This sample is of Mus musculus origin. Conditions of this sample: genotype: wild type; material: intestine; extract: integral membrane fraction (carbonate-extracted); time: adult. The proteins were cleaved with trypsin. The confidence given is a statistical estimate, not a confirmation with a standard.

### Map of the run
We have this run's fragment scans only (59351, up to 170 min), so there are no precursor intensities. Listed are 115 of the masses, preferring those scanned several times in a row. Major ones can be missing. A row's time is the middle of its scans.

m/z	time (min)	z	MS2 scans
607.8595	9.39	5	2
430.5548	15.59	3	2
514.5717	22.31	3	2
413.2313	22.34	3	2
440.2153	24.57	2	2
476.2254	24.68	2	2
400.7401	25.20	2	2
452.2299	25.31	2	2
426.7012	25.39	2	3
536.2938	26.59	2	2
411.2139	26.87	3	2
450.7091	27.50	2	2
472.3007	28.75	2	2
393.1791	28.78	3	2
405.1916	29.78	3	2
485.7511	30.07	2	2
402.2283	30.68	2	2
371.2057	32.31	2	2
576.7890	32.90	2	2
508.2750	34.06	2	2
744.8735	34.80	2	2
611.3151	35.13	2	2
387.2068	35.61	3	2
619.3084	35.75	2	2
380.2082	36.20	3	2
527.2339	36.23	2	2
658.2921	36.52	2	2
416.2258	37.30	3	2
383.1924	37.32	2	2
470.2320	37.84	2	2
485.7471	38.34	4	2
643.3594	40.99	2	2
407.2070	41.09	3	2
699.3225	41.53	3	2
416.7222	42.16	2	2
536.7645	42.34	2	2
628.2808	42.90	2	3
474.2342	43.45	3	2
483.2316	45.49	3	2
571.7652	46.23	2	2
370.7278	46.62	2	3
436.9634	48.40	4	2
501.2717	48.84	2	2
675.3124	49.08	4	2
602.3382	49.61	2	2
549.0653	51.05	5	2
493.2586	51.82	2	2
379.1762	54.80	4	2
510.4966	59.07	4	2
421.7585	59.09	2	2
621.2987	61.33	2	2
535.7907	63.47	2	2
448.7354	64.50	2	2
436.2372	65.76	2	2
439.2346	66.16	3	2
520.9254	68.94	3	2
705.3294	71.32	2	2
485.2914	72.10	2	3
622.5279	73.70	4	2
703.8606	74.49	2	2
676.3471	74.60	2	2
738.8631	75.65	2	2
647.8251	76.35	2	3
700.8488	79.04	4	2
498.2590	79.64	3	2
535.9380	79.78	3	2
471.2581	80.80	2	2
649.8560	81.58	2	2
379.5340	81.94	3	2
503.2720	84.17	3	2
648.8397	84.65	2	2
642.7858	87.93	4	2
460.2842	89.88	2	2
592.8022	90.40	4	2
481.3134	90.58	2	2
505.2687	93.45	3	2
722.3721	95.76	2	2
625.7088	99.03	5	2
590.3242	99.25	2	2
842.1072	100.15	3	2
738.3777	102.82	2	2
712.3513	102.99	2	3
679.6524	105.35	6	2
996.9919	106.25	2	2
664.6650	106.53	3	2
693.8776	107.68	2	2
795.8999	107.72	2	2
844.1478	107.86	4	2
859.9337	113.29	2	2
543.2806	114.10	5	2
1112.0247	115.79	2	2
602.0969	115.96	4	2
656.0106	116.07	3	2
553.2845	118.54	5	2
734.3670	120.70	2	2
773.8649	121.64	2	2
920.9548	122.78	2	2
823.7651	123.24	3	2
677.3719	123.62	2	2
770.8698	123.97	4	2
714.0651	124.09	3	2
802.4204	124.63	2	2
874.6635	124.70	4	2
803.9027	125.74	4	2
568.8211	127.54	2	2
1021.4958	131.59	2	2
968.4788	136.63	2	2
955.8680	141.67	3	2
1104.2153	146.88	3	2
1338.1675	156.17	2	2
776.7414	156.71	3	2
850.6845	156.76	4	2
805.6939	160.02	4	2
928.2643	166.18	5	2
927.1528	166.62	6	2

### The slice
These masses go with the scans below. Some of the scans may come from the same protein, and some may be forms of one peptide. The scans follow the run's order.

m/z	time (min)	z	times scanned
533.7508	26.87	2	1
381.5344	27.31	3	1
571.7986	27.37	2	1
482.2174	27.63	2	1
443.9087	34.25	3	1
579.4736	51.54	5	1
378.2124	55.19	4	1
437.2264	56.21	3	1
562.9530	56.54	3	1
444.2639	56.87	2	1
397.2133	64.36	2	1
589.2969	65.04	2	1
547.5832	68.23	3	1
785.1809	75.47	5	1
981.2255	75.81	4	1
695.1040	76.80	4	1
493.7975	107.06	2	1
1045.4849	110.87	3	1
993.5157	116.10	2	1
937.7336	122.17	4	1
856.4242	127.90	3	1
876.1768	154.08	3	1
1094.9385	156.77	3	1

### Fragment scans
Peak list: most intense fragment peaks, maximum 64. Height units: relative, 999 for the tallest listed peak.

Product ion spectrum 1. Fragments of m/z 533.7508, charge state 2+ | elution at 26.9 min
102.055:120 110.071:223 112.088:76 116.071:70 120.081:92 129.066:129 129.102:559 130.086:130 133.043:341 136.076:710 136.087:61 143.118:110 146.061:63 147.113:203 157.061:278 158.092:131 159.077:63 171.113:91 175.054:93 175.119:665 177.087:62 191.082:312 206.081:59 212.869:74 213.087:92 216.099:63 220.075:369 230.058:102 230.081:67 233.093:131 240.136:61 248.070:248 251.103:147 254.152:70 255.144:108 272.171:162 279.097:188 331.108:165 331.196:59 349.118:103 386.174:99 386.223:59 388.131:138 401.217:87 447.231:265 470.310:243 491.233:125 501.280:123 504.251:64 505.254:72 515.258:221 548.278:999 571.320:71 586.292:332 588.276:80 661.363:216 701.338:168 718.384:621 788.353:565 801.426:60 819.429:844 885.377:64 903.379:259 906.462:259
Putative peptide: C[+57.0215]STGITGTNR [0.99]
Protein: Calcium-activated chloride channel regulator 4A (Clca4a, Q6Q473)
Marked peaks: 548.278 [y5], 819.429 [y8], 175.119 [y1], 718.384 [y7], 220.075 [a2], 133.043 [a1], 447.231 [y4], 906.462 [y9], 248.070 [b2], 661.363 [y6], 331.108 [b3-H2O], 388.131 [b4-H2O], 158.092 [y1-NH3], 143.118 [internal-GI-CO], 349.118 [b3], 230.058 [b2-H2O], 171.113 [internal-GI], 401.217 [y8-H2O++], 112.088 [R-NH3 immonium], 216.099 [internal-TN], 159.077 [internal-TG], 801.426 [y8-H2O]

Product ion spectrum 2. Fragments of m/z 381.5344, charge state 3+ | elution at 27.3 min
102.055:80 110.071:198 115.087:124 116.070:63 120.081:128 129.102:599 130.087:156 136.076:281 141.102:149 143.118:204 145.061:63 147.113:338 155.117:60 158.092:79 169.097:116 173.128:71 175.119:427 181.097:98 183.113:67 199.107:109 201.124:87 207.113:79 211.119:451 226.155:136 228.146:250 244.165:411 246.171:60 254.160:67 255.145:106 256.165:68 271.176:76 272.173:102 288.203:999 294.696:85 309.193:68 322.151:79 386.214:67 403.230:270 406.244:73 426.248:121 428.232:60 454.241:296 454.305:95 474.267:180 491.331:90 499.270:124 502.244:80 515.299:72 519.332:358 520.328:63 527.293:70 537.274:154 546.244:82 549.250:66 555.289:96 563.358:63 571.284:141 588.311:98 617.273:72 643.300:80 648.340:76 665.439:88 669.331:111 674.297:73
Putative peptide: ARPETNADLR [0.99]
Protein: Nectin-2 (Nectin2, P32507)
Marked peaks: 288.203 [y2], 211.119 [b2-NH3], 175.119 [y1], 454.241 [b4], 403.230 [y3], 228.146 [b2], 474.267 [y4], 537.274 [b5-H2O], 571.284 [y5-NH3], 426.248 [a4], 669.331 [b6], 588.311 [y5], 555.289 [b5], 102.055 [E immonium], 158.092 [y1-NH3], 271.176 [y2-NH3], 527.293 [a5]

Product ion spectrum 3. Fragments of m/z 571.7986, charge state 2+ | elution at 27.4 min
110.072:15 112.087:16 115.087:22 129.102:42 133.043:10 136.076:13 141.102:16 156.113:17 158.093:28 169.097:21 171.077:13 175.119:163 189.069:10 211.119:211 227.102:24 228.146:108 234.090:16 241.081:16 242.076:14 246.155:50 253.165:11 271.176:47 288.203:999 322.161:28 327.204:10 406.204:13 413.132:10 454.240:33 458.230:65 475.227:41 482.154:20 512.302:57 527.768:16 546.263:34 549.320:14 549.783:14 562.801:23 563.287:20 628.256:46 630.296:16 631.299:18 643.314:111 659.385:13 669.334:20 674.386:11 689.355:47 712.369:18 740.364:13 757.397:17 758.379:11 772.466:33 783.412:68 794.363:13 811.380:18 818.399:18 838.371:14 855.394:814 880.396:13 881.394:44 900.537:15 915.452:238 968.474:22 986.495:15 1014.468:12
Same neutral mass as scan 2, at another charge and at about the same time. Shared peaks include scan 2's b2, b4, b6, y1 and y2.
Putative peptide: ARPETNADLR [0.99]
Protein: Nectin-2 (Nectin2, P32507)
Marked peaks: 288.203 [y2], 855.394 [b8], 915.452 [y8], 211.119 [b2-NH3], 175.119 [y1], 228.146 [b2], 458.230 [y8++], 689.355 [y6], 271.176 [y2-NH3], 628.256 [internal-PETNAD], 454.240 [b4], 158.093 [y1-NH3], 227.102 [internal-PE], 968.474 [b9], 669.334 [b6], 563.287 [parent-NH3++], 818.399 [y7], 712.369 [a7], 112.087 [R-NH3 immonium], 527.768 [y9-NH3++], 838.371 [b8-NH3], 740.364 [b7]

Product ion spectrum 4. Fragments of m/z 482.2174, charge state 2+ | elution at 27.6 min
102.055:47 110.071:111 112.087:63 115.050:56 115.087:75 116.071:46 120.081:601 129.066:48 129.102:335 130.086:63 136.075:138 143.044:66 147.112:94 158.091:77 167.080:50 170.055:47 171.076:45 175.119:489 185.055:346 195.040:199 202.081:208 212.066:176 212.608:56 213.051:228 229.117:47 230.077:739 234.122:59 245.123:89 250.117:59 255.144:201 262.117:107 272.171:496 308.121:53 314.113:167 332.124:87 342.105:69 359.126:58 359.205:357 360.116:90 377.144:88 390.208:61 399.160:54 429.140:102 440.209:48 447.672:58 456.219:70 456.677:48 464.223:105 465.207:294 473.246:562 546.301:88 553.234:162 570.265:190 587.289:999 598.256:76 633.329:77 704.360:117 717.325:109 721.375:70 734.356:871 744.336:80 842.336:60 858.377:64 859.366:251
Putative peptide: DNFNNSPR [0.99]
Protein: Calcium-activated chloride channel regulator 4A (Clca4a, Q6Q473)
Marked peaks: 587.289 [y5], 734.356 [y6], 230.077 [b2], 120.081 [F immonium], 473.246 [y4], 272.171 [y2], 175.119 [y1], 359.205 [y3], 213.051 [b2-NH3], 202.081 [a2], 255.144 [y2-NH3], 570.265 [y5-NH3], 212.066 [b2-H2O], 717.325 [y6-NH3], 262.117 [internal-NF], 360.116 [b3-NH3], 377.144 [b3], 158.091 [y1-NH3], 456.219 [y4-NH3], 112.087 [R-NH3 immonium], 234.122 [internal-NF-CO]

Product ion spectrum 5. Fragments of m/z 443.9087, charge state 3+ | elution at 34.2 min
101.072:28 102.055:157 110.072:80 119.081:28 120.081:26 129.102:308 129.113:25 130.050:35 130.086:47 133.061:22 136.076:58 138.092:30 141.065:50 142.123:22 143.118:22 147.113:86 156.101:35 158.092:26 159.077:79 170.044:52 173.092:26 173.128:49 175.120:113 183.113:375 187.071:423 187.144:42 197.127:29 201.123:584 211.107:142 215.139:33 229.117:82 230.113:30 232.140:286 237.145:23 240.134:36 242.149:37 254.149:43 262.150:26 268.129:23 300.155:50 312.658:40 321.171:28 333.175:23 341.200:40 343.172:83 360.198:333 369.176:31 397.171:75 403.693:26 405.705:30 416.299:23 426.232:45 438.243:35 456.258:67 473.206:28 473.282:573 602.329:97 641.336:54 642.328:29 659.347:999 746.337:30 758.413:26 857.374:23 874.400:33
Putative peptide: LTLKQENQEAR [0.90]
Protein: T-cell surface glycoprotein CD4 (Cd4, P06332)
Marked peaks: 102.055 [E immonium], 175.120 [y1], 187.144 [a2], 874.400 [y7], 215.139 [b2], 746.337 [y6], 197.127 [b2-H2O], 101.072 [Q immonium], 158.092 [y1-NH3], 129.113 [R immonium], 857.374 [y7-NH3]

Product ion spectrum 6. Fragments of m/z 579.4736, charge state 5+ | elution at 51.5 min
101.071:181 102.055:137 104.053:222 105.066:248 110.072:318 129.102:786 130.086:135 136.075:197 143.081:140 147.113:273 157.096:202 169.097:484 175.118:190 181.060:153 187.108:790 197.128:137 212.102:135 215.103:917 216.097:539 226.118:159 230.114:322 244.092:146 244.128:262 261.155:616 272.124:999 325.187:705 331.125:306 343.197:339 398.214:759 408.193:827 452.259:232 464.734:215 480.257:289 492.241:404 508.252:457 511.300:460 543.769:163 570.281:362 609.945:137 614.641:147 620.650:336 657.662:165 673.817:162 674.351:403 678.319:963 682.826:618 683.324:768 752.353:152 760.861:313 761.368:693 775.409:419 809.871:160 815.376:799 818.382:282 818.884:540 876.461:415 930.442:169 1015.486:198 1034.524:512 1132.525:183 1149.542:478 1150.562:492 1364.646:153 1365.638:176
Putative peptide: none found
Part of the spectrum fits: VDGVSQDGTTTYIHNK/3 at m/z 578.95, with 147.113 [y1], 215.103 [b2], 261.155 [y2], 272.124 [b3], 398.214 [y3], 511.300 [y4], 775.409 [y6], 876.461 [y7], 1034.524 [y9], 1364.646 [y12]

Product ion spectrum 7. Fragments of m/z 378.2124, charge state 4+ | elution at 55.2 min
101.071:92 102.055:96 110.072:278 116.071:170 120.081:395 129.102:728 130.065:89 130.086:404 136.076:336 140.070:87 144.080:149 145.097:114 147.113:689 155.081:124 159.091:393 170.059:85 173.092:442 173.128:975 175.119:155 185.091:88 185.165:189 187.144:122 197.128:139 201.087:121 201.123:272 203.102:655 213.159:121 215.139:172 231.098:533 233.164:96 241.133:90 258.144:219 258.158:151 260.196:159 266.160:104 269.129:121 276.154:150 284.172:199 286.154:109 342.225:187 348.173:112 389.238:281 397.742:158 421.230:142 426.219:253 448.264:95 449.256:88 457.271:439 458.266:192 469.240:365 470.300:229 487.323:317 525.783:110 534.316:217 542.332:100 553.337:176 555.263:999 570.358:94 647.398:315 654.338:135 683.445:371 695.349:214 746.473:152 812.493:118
Putative peptide: ATEKQHIELALEK [0.99]
Protein: MICOS complex subunit Mic60 (Immt, Q8CAQ8)
Marked peaks: 129.102 [y1-H2O], 147.113 [y1], 173.092 [b2], 130.086 [y1-NH3], 469.240 [b8++], 389.238 [y3], 110.072 [H immonium], 258.144 [y2-H2O], 695.349 [b6], 276.154 [y2], 155.081 [b2-H2O], 145.097 [a2], 348.173 [b6++], 525.783 [b9++], 102.055 [E immonium], 101.071 [Q immonium]

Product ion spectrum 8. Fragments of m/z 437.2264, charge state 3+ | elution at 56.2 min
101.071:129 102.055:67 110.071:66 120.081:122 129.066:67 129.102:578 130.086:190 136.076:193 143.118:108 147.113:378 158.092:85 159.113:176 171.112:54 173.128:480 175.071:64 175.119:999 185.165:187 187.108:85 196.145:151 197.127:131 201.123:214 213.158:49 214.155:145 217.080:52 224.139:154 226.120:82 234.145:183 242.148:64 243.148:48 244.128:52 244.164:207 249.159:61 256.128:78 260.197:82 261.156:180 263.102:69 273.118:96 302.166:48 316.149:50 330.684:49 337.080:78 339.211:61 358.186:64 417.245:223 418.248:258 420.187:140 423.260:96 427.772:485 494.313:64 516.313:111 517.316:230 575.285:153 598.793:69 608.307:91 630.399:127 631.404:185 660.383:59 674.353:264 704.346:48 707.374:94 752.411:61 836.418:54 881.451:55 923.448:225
Putative peptide: ISSVSEVMKDSK [0.99]
Protein: MICOS complex subunit Mic60 (Immt, Q8CAQ8)
Marked peaks: 129.102 [y1-H2O], 173.128 [a2], 147.113 [y1], 923.448 [y8], 201.123 [b2], 130.086 [y1-NH3], 234.145 [y2], 707.374 [y6], 608.307 [y5], 598.793 [y11++], 102.055 [E immonium], 836.418 [y7], 316.149 [internal-VSE]

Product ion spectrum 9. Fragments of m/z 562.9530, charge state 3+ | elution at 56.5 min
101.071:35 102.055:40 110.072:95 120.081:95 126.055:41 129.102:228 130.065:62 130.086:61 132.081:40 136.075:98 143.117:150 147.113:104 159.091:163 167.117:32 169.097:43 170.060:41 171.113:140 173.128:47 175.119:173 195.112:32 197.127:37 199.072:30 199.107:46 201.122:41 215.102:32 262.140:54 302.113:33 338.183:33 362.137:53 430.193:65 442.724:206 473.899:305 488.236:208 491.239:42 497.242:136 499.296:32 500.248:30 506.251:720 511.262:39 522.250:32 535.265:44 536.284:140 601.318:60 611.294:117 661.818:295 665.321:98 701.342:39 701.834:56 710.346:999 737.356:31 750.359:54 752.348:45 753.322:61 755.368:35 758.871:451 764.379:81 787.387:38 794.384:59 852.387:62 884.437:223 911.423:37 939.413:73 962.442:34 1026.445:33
Putative peptide: VAPPTVEGRDEPYTR [0.99]
Protein: Calcium-activated chloride channel regulator 4A (Clca4a, Q6Q473)
Marked peaks: 710.346 [y12++], 506.251 [y13+++], 758.871 [y13++], 473.899 [y12+++], 661.818 [y11++], 488.236 [y8-H2O++], 175.119 [y1], 143.117 [a2], 171.113 [b2], 536.284 [y4], 497.242 [y8++], 611.294 [y10++], 136.075 [Y immonium], 665.321 [y5], 794.384 [y14++], 701.834 [y12-NH3++], 750.359 [y13-NH3++], 173.128 [internal-TV-CO], 199.107 [internal-PT], 169.097 [internal-AP], 201.122 [internal-TV], 102.055 [E immonium], 701.342 [y12-H2O++], 195.112 [internal-PP], 167.117 [internal-PP-CO]

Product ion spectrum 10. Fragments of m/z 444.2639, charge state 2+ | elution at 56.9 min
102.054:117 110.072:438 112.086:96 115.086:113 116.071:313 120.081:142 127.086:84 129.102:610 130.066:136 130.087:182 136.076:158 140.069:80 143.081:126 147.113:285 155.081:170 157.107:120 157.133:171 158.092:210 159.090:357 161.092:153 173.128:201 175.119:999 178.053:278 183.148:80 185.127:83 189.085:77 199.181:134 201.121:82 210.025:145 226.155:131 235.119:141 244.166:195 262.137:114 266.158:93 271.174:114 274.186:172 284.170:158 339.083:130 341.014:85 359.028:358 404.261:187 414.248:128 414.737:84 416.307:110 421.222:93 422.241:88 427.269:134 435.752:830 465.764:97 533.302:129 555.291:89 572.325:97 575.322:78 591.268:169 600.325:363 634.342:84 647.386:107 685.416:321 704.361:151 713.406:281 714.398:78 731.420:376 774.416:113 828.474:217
Putative peptide: RGVTWLR [0.95]
Protein: Nectin-2 (Nectin2, P32507)
Marked peaks: 175.119 [y1], 435.752 [parent-NH3++], 731.420 [y6], 600.325 [b5], 159.090 [W immonium], 685.416 [a6], 713.406 [b6], 158.092 [y1-NH3], 414.248 [b4], 157.107 [y1-H2O], 271.174 [y2-NH3], 112.086 [R-NH3 immonium], 714.398 [y6-NH3], 575.322 [y4]

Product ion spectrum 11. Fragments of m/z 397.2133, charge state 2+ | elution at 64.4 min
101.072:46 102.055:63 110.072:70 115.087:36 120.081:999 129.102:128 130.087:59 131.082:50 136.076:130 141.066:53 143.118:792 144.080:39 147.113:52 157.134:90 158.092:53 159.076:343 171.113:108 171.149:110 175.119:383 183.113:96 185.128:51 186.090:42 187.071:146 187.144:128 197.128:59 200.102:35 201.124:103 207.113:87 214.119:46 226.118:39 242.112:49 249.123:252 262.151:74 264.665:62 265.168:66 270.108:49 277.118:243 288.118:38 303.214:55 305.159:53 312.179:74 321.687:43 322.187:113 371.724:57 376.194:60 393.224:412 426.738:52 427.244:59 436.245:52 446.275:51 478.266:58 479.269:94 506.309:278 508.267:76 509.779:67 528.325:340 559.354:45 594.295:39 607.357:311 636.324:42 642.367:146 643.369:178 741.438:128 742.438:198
Putative peptide: DATLAFR [0.99]
Protein: Nectin-2 (Nectin2, P32507)
Marked peaks: 120.081 [F immonium], 393.224 [y3], 175.119 [y1], 159.076 [a2], 607.357 [y5], 506.309 [y4], 187.071 [b2], 322.187 [y2], 376.194 [y3-NH3], 158.092 [y1-NH3], 305.159 [y2-NH3], 270.108 [b3-H2O], 288.118 [b3]

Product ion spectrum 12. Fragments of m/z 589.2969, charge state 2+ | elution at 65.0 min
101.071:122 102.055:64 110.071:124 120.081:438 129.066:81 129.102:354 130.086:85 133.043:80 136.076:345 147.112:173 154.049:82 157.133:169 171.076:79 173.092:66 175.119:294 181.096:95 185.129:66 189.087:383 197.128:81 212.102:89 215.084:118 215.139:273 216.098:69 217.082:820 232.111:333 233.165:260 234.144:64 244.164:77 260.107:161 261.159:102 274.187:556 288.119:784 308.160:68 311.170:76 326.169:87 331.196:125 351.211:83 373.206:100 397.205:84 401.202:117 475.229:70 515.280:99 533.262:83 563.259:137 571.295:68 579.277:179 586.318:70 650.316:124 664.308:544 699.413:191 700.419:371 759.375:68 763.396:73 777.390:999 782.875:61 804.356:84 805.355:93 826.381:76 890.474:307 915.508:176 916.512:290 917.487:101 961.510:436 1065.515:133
Putative peptide: no peptide assigned

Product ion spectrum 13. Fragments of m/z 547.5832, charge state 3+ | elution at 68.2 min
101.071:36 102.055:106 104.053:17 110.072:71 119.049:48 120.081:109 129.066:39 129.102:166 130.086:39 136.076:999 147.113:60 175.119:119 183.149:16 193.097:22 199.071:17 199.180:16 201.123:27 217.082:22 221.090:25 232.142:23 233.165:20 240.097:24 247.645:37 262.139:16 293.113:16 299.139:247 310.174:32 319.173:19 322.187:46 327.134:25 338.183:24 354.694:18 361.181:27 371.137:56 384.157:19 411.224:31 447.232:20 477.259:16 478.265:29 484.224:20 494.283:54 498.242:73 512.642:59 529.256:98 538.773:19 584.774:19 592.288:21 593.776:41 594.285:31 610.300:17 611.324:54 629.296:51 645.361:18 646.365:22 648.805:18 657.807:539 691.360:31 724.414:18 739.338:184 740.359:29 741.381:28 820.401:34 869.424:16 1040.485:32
Putative peptide: YYGAEGYEVDRYR [0.99]
Protein: ATP-binding cassette sub-family B member 6 (Abcb6, Q9DC29)
Marked peaks: 136.076 [Y immonium], 657.807 [y11++], 299.139 [a2], 739.338 [y12++], 175.119 [y1], 102.055 [E immonium], 529.256 [y8++], 494.283 [y3], 629.296 [y10++], 593.776 [y9++], 129.066 [internal-GA], 247.645 [y3++], 101.071 [internal-GA-CO], 820.401 [y6-NH3], 1040.485 [y8-NH3], 327.134 [b2], 221.090 [internal-YG], 338.183 [y2], 193.097 [internal-YG-CO], 592.288 [y4-NH3], 584.774 [y9-H2O++], 384.157 [b3], 354.694 [y5++], 648.805 [y11-H2O++], 477.259 [y3-NH3], 293.113 [internal-YE]

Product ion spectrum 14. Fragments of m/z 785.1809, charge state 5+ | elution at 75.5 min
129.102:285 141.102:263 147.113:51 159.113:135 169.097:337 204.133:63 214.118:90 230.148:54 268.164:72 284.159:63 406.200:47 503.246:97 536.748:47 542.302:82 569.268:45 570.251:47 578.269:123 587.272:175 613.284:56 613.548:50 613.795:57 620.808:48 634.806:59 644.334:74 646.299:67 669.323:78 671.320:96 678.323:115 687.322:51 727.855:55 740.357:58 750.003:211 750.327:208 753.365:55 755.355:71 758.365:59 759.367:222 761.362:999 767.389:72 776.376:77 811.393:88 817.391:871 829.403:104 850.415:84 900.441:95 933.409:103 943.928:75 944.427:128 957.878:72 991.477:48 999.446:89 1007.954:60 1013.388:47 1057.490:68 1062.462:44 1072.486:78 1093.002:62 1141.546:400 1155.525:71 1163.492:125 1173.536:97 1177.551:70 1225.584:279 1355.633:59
Putative peptide: TKGDTPASAAGDTLSVPAPAVQHEDTIKTEC[+71.0371]PNTNEGK [0.90]
Protein: a variant or close relative of MICOS complex subunit Mic60 (Immt, Q8CAQ8)
Marked peaks: 761.362 [y20+++], 817.391 [y22+++], 1141.546 [y20++], 169.097 [internal-PA], 129.102 [y1-H2O], 1225.584 [y22++], 141.102 [internal-PA-CO], 759.367 [y7], 587.272 [b13++], 944.427 [y16++ 13C], 1163.492 [y10], 578.269 [b13-H2O++], 678.323 [b15-H2O++], 829.403 [b9], 933.409 [y8], 503.246 [b5], 1173.536 [b13], 900.441 [b10], 999.446 [y17-NH3++], 811.393 [b9-H2O], 850.415 [y23+++], 1072.486 [b12], 776.376 [b17-H2O++], 943.928 [y16++], 268.164 [internal-VPA], 1155.525 [b13-H2O], 1057.490 [y18++], 646.299 [y11++], 204.133 [y2], 284.159 [internal-SVP], 1093.002 [y19++], 1007.954 [y17++], 758.365 [b8], 1355.633 [b15-H2O], 634.806 [b14-H2O++], 740.357 [b8-H2O], 753.365 [y13++], 727.855 [b16-H2O++], 230.148 [b2], 687.322 [b15++], 147.113 [y1], 406.200 [b9-H2O++], 536.748 [b12++], 1062.462 [y9]

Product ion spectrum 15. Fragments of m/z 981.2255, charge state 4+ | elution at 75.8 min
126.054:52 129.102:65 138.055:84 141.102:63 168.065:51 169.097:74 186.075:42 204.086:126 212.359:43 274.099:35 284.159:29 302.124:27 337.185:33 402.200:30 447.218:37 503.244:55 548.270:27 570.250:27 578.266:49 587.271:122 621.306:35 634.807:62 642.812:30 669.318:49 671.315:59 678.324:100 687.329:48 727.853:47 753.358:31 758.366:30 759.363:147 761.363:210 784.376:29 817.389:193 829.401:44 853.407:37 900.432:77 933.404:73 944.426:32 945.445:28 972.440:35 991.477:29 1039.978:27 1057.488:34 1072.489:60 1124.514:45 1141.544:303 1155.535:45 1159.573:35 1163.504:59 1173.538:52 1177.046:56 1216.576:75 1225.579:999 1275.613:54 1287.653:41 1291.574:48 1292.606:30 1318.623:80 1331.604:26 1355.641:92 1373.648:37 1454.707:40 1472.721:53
The same neutral mass as scan 14, at another charge and at about the same time. Shared peaks include scan 14's y8, y10, y13++, y18++, y20++, y20+++, y22++ and y22+++.
Putative peptide: TKGDTPASAAGDTLSVPAPAVQHEDTIKTEC[+71.0371]PNTNEGK [0.90]
Protein: a variant or close relative of MICOS complex subunit Mic60 (Immt, Q8CAQ8)
Marked peaks: 1225.579 [y22++], 1141.544 [y20++], 761.363 [y20+++], 817.389 [y22+++], 759.363 [y7], 587.271 [b13++], 678.324 [b15-H2O++], 1355.641 [b15-H2O], 1318.623 [y24++], 900.432 [b10], 1216.576 [y22-H2O++], 169.097 [internal-PA], 933.404 [y8], 129.102 [y1-H2O], 141.102 [internal-PA-CO], 634.807 [b14-H2O++], 1072.489 [b12], 1163.504 [y10], 1177.046 [y21++], 503.244 [b5], 1472.721 [b16], 1173.538 [b13], 578.266 [b13-H2O++], 687.329 [b15++], 1291.574 [y11], 727.853 [b16-H2O++], 1155.535 [b13-H2O], 829.401 [b9], 1454.707 [b16-H2O], 1373.648 [b15], 447.218 [y4], 1057.488 [y18++], 337.185 [internal-PAPA], 753.358 [y13++], 402.200 [b4], 758.366 [b8], 284.159 [internal-SVP], 548.270 [y5]

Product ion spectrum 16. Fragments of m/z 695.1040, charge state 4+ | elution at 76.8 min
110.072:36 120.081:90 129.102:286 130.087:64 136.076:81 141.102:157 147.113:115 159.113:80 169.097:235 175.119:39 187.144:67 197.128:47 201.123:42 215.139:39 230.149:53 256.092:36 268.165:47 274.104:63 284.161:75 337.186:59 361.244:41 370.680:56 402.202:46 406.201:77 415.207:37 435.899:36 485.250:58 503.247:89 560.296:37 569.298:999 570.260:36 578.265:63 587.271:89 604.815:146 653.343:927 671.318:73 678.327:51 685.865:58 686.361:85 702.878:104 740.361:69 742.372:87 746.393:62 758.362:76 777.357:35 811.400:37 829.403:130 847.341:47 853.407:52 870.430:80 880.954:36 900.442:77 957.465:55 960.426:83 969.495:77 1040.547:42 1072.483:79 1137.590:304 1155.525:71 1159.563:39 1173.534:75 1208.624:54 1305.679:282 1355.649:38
Relative to scan 14, the neutral mass is about 1144.48 Da lighter. Recurring here: scan 14's b5, b8, b9, b10, b12, b13, b13++ and y1. Shifted by that mass, divided by the ion's charge: scan 14's y18++ to 485.250 (y8++ here), y20++ to 569.298 (y10++ here), y22++ to 653.343 (y12++ here), y22+++ to 435.899 (y12+++ here).
Putative peptide: TKGDTPASAAGDTLSVPAPAVQHEDTIK [0.99]
Protein: a variant or close relative of MICOS complex subunit Mic60 (Immt, Q8CAQ8)
Marked peaks: 569.298 [y10++], 653.343 [y12++], 1137.590 [y10], 129.102 [y1-H2O], 1305.679 [y12], 169.097 [internal-PA], 141.102 [internal-PA-CO], 604.815 [y11++], 829.403 [b9], 147.113 [y1], 702.878 [y13++], 587.271 [b13++], 503.247 [b5], 742.372 [y6], 870.430 [y7], 1072.483 [b12], 406.201 [b9-H2O++], 900.442 [b10], 969.495 [y8], 758.362 [b8], 1173.534 [b13], 284.161 [internal-SVP], 1155.525 [b13-H2O], 740.361 [b8-H2O], 187.144 [internal-TL-CO], 130.087 [y1-NH3], 578.265 [b13-H2O++], 274.104 [internal-GDT], 746.393 [y14++], 337.186 [internal-PAPA], 485.250 [y8++], 370.680 [b8-H2O++], 957.465 [b11], 1208.624 [y11], 230.149 [b2], 853.407 [y7-NH3], 678.327 [b15-H2O++], 268.165 [internal-VPA], 197.128 [internal-VP], 402.202 [b4], 201.123 [internal-LS], 1040.547 [y9], 361.244 [y3], 215.139 [internal-TL], 1355.649 [b15-H2O], 560.296 [y10-H2O++], 811.400 [b9-H2O], 415.207 [b9++], 435.899 [y12+++], 256.092 [internal-GDT-H2O], 110.072 [H immonium]

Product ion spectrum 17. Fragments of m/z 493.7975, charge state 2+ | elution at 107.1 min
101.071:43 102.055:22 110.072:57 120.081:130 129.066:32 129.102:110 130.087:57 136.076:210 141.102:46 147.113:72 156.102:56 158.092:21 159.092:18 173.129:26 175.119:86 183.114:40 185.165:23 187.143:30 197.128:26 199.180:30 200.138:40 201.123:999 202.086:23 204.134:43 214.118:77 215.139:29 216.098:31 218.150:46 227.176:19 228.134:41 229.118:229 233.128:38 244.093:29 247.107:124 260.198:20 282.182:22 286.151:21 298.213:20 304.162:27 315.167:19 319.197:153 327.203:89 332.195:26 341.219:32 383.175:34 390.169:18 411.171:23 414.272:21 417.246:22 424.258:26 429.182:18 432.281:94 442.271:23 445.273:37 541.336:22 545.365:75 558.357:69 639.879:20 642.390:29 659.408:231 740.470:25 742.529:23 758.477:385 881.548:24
Putative peptide: DIVNLLTAK [0.99]
Protein: ATP-binding cassette sub-family B member 6 (Abcb6, Q9DC29)
Marked peaks: 201.123 [a2], 758.477 [y7], 659.408 [y6], 229.118 [b2], 319.197 [y3], 129.102 [y1-H2O], 432.281 [y4], 327.203 [internal-IVN], 214.118 [internal-VN], 545.365 [y5], 147.113 [y1], 130.087 [y1-NH3], 218.150 [y2], 228.134 [internal-NL], 200.138 [y2-H2O], 341.219 [internal-NLL], 199.180 [internal-LL-CO], 187.143 [internal-LT-CO], 215.139 [internal-LT], 197.128 [internal-LT-H2O], 740.470 [y7-H2O], 414.272 [y4-H2O], 227.176 [internal-LL]

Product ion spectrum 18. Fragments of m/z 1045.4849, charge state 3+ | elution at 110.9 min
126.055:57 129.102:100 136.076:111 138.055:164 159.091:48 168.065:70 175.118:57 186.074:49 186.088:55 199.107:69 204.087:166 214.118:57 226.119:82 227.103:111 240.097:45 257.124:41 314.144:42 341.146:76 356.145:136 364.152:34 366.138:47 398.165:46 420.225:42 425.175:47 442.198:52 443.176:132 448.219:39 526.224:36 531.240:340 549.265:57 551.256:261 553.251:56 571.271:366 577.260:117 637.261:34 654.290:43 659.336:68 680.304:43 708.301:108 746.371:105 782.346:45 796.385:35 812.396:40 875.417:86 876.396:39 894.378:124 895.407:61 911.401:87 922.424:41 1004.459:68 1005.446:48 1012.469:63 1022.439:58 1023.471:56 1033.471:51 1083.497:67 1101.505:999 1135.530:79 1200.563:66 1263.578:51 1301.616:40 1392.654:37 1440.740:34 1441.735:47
Putative peptide: GGVYAEMWQLQQQGQETVPEESKPQDTA [0.99]
Protein: ATP-binding cassette sub-family B member 6 (Abcb6, Q9DC29)
Marked peaks: 1101.505 [y10], 571.271 [internal-PEESK], 531.240 [y5], 551.256 [y10++], 356.145 [internal-PEE], 443.176 [internal-PEES], 894.378 [b8], 577.260 [b6], 136.076 [Y immonium], 227.103 [internal-PE], 708.301 [b7], 746.371 [y7], 875.417 [y8], 226.119 [internal-PQ], 1135.530 [b10], 341.146 [internal-PQD], 199.107 [internal-PE-CO], 1004.459 [y9], 659.336 [y6], 1083.497 [y10-H2O], 1200.563 [y11], 1022.439 [b9], 549.265 [a6], 214.118 [b3], 186.088 [internal-QG], 1263.578 [b11], 159.091 [W immonium], 680.304 [a7], 314.144 [internal-QQG], 420.225 [a5], 257.124 [internal-QQ], 1301.616 [y12], 448.219 [b5], 364.152 [internal-YAE]

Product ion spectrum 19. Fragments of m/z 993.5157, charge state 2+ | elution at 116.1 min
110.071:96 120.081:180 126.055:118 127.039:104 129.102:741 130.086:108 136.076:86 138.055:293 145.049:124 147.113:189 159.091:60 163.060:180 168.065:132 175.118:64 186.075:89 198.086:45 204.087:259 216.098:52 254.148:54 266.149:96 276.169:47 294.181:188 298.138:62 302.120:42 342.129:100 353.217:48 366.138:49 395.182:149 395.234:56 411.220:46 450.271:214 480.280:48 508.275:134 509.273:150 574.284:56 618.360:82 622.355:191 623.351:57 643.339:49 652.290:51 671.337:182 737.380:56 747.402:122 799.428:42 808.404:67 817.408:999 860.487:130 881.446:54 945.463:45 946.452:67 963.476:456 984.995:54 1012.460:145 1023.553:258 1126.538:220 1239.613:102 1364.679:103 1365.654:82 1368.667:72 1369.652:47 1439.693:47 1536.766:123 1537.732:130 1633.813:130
Putative peptide: [-17.0265]-QLKPPAELYPEDINTFK [0.99]
Protein: MICOS complex subunit Mic60 (Immt, Q8CAQ8)
Marked peaks: 817.408 [y14++], 129.102 [y1-H2O], 963.476 [y8], 1023.553 [b9], 1126.538 [y9], 450.271 [b4], 622.355 [y5], 147.113 [y1], 294.181 [y2], 671.337 [internal-PPAELY], 120.081 [F immonium], 509.273 [y4], 508.275 [internal-PPAEL], 1633.813 [y14], 860.487 [b8], 1536.766 [y13], 747.402 [b7], 130.086 [y1-NH3], 1364.679 [b12], 1239.613 [y10], 342.129 [internal-PED], 266.149 [internal-PPA], 136.076 [Y immonium], 618.360 [b6], 1368.667 [y11], 808.404 [y14-H2O++], 946.452 [y8-NH3], 298.138 [internal-PAE], 737.380 [y6], 574.284 [internal-PAELY], 395.234 [y3], 984.995 [parent-NH3++], 881.446 [y15++], 216.098 [internal-NT], 353.217 [b3], 276.169 [y2-H2O], 1439.693 [y12], 411.220 [internal-PAEL], 945.463 [y8-H2O], 198.086 [internal-NT-H2O]

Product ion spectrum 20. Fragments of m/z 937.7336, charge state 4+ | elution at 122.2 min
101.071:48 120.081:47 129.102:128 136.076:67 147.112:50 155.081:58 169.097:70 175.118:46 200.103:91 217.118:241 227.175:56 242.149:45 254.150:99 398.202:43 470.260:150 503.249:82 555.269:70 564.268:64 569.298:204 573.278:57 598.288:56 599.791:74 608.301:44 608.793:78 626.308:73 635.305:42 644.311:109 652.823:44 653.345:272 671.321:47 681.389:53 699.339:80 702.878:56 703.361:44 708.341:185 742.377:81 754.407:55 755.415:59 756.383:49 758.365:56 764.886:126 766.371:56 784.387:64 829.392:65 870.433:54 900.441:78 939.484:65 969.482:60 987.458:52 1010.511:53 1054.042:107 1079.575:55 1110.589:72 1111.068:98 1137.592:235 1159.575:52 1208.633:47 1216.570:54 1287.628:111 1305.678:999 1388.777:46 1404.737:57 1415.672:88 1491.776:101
Putative peptide: TKGDTPASAASTGAAQIISAAGDTLSVPAPAVQHEDTIK [0.99]
Protein: MICOS complex subunit Mic60 (Immt, Q8CAQ8)
Marked peaks: 1305.678 [y12], 653.345 [y12++], 1137.592 [y10], 569.298 [y10++], 708.341 [b16++], 129.102 [y1-H2O], 764.886 [b17++], 1287.628 [b15], 644.311 [b15++], 1054.042 [y21++], 1491.776 [y14], 200.103 [internal-AQ], 1415.672 [b16], 503.249 [b5], 742.377 [y6], 699.339 [b16-H2O++], 608.793 [b14++], 900.441 [b10], 599.791 [b14-H2O++], 1110.589 [y22++], 169.097 [internal-PA], 829.392 [b9], 939.484 [y18++], 564.268 [b13-H2O++], 969.482 [y8], 573.278 [b13++], 1404.737 [y13], 758.365 [b8], 227.175 [internal-II], 702.878 [y13++], 1216.570 [b14], 870.433 [y7], 1010.511 [y20++], 987.458 [b11], 147.112 [y1], 756.383 [b17-NH3++], 101.071 [Q immonium], 1208.633 [y11], 242.149 [internal-QI], 398.202 [internal-PASAA], 635.305 [b15-H2O++]

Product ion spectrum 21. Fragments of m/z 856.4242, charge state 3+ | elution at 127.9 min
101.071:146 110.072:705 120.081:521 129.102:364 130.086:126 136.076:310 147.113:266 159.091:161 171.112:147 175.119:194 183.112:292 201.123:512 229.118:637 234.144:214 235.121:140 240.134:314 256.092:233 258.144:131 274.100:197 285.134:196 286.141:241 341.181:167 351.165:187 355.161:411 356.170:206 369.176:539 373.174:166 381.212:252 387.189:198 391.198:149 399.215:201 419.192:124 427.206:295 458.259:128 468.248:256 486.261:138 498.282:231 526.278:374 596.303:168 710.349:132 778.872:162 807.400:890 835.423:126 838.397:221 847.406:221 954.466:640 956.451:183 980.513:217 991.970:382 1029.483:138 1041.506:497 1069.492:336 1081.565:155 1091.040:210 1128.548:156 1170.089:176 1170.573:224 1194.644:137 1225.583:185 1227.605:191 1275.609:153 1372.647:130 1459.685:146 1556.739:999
Putative peptide: LDGTVVAAFHPSFGVDFPNSQFSK [0.99]
Protein: Nectin-2 (Nectin2, P32507)
Marked peaks: 1556.739 [y14], 807.400 [y7], 110.072 [H immonium], 954.466 [y8], 229.118 [b2], 369.176 [b4-H2O], 120.081 [F immonium], 201.123 [a2], 1041.506 [y19++], 991.970 [y18++], 129.102 [y1-H2O], 1069.492 [y9], 427.206 [internal-AAFH], 147.113 [y1], 468.248 [b5-H2O], 381.212 [y3], 286.141 [b3], 838.397 [y15-H2O++], 847.406 [y15++], 234.144 [y2], 1091.040 [y20++], 356.170 [internal-AFH], 387.189 [b4], 285.134 [internal-FH], 1227.605 [y23++], 1225.583 [y11], 956.451 [y17++], 1170.089 [y22++], 596.303 [y5], 373.174 [internal-DGTV], 778.872 [y14++], 391.198 [internal-SFGV], 171.112 [internal-VA], 1459.685 [y13], 101.071 [Q immonium], 235.121 [internal-HP], 486.261 [b5], 710.349 [y6], 258.144 [a3], 1372.647 [y12], 458.259 [a5], 130.086 [y1-NH3], 419.192 [internal-FGVD]

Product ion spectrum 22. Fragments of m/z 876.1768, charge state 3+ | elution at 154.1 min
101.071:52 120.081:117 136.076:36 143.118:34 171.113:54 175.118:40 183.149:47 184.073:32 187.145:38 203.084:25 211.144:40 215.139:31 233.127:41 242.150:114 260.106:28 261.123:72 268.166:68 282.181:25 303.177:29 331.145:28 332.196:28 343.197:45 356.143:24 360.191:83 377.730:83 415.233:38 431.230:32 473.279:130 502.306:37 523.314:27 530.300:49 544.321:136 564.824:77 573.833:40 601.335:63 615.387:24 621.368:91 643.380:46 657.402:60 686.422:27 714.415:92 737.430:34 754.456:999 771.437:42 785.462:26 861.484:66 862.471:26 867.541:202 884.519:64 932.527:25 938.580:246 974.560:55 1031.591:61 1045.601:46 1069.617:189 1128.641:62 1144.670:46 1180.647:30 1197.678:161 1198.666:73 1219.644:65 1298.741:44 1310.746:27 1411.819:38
Putative peptide: VAPYVLQLFLATLQMALPLAGLAGR [0.99]
Protein: ATP-binding cassette sub-family B member 6 (Abcb6, Q9DC29)
Marked peaks: 754.456 [y8], 938.580 [y10], 867.541 [y9], 1069.617 [y11], 1197.678 [y12], 544.321 [y6], 473.279 [y5], 120.081 [F immonium], 242.150 [internal-LQ], 714.415 [internal-PYVLQL], 377.730 [y8++], 360.191 [internal-PYV], 1198.666 [b11-NH3], 261.123 [internal-PY], 268.166 [b3], 884.519 [b8], 601.335 [internal-PYVLQ], 1031.591 [b9], 657.402 [y7], 171.113 [b2], 101.071 [Q immonium], 530.300 [b5], 183.149 [internal-LP-CO], 643.380 [b6], 1144.670 [b10], 343.197 [internal-TLQ], 1298.741 [b12-H2O], 771.437 [b7], 233.127 [internal-PY-CO], 175.118 [y1], 211.144 [internal-LP], 1411.819 [y14], 187.145 [internal-TL-CO], 136.076 [Y immonium], 143.118 [a2], 737.430 [y8-NH3], 431.230 [b4], 215.139 [internal-TL], 1180.647 [y12-NH3], 303.177 [y3], 332.196 [internal-FLA], 331.145 [internal-QMA], 260.106 [internal-QM], 1310.746 [y13], 282.181 [internal-ALP], 203.084 [internal-MA], 615.387 [a6]

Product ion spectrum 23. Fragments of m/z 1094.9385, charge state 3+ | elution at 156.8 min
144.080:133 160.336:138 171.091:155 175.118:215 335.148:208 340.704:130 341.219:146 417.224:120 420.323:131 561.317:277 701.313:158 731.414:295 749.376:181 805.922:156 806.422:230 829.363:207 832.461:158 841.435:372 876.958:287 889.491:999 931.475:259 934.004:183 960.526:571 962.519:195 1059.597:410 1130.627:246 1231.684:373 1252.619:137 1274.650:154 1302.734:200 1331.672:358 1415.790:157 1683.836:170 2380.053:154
Putative peptide: ESPSTAGAGATGGIIGGIIAAIIATAVAGTGILIC[+57.0215]R as its M+2 isotope [0.90]
Protein: Nectin-2 (Nectin2, P32507)
Marked peaks: 889.491 [y8], 960.526 [y9], 1059.597 [y10], 1231.684 [y12], 731.414 [y6], 561.317 [y4], 1130.627 [y11], 175.118 [y1], 335.148 [y2], 829.363 [b10], 1302.734 [y13], 832.461 [y7], 701.313 [b8], 1415.790 [y14], 341.219 [internal-GGII], 1252.619 [b15-H2O]

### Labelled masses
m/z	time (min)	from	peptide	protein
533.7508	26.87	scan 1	C[+57.0215]STGITGTNR	Clca4a
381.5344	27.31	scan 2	ARPETNADLR	Nectin2
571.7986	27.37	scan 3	ARPETNADLR	Nectin2
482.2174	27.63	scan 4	DNFNNSPR	Clca4a
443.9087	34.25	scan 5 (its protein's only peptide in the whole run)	LTLKQENQEAR	Cd4 (rests on one peptide)
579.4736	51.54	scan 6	unknown	-
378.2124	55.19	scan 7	ATEKQHIELALEK	Immt
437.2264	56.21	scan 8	ISSVSEVMKDSK	Immt
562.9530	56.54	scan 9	VAPPTVEGRDEPYTR	Clca4a
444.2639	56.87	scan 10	RGVTWLR	Nectin2
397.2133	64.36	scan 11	DATLAFR	Nectin2
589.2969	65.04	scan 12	unknown	-
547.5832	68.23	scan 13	YYGAEGYEVDRYR	Abcb6
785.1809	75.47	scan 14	TKGDTPASAAGDTLSVPAPAVQHEDTIKTEC[+71.0371]PNTNEGK	a variant or close relative of Immt
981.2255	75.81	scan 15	TKGDTPASAAGDTLSVPAPAVQHEDTIKTEC[+71.0371]PNTNEGK	a variant or close relative of Immt
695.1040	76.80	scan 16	TKGDTPASAAGDTLSVPAPAVQHEDTIK	a variant or close relative of Immt
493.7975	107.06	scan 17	DIVNLLTAK	Abcb6
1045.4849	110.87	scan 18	GGVYAEMWQLQQQGQETVPEESKPQDTA	Abcb6
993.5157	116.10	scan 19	[-17.0265]-QLKPPAELYPEDINTFK	Immt
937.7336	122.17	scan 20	TKGDTPASAASTGAAQIISAAGDTLSVPAPAVQHEDTIK	Immt
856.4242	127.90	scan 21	LDGTVVAAFHPSFGVDFPNSQFSK	Nectin2
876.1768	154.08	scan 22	VAPYVLQLFLATLQMALPLAGLAGR	Abcb6
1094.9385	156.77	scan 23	ESPSTAGAGATGGIIGGIIAAIIATAVAGTGILIC[+57.0215]R as its M+2 isotope	Nectin2

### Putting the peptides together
- Scans 1, 4 and 9: 3 peptides of Calcium-activated chloride channel regulator 4A (Clca4a, Q6Q473). These scans cover residues 106-120, 188-197 and 803-810 of its 924 residues.
- Scans 2, 3, 10, 11, 21 and 23: 5 peptides of Nectin-2 (Nectin2, P32507). These scans cover residues 72-95, 103-119, 142-148 and 339-374 of its 530 residues.
- Scans 7, 8, 14, 15, 16, 19 and 20: 6 peptides of MICOS complex subunit Mic60 (Immt, Q8CAQ8) or of its close relatives.
- Scans 13, 17, 18 and 22: 4 peptides of ATP-binding cassette sub-family B member 6 (Abcb6, Q9DC29). These scans cover residues 70-94, 288-296, 465-477 and 815-842 of its 842 residues.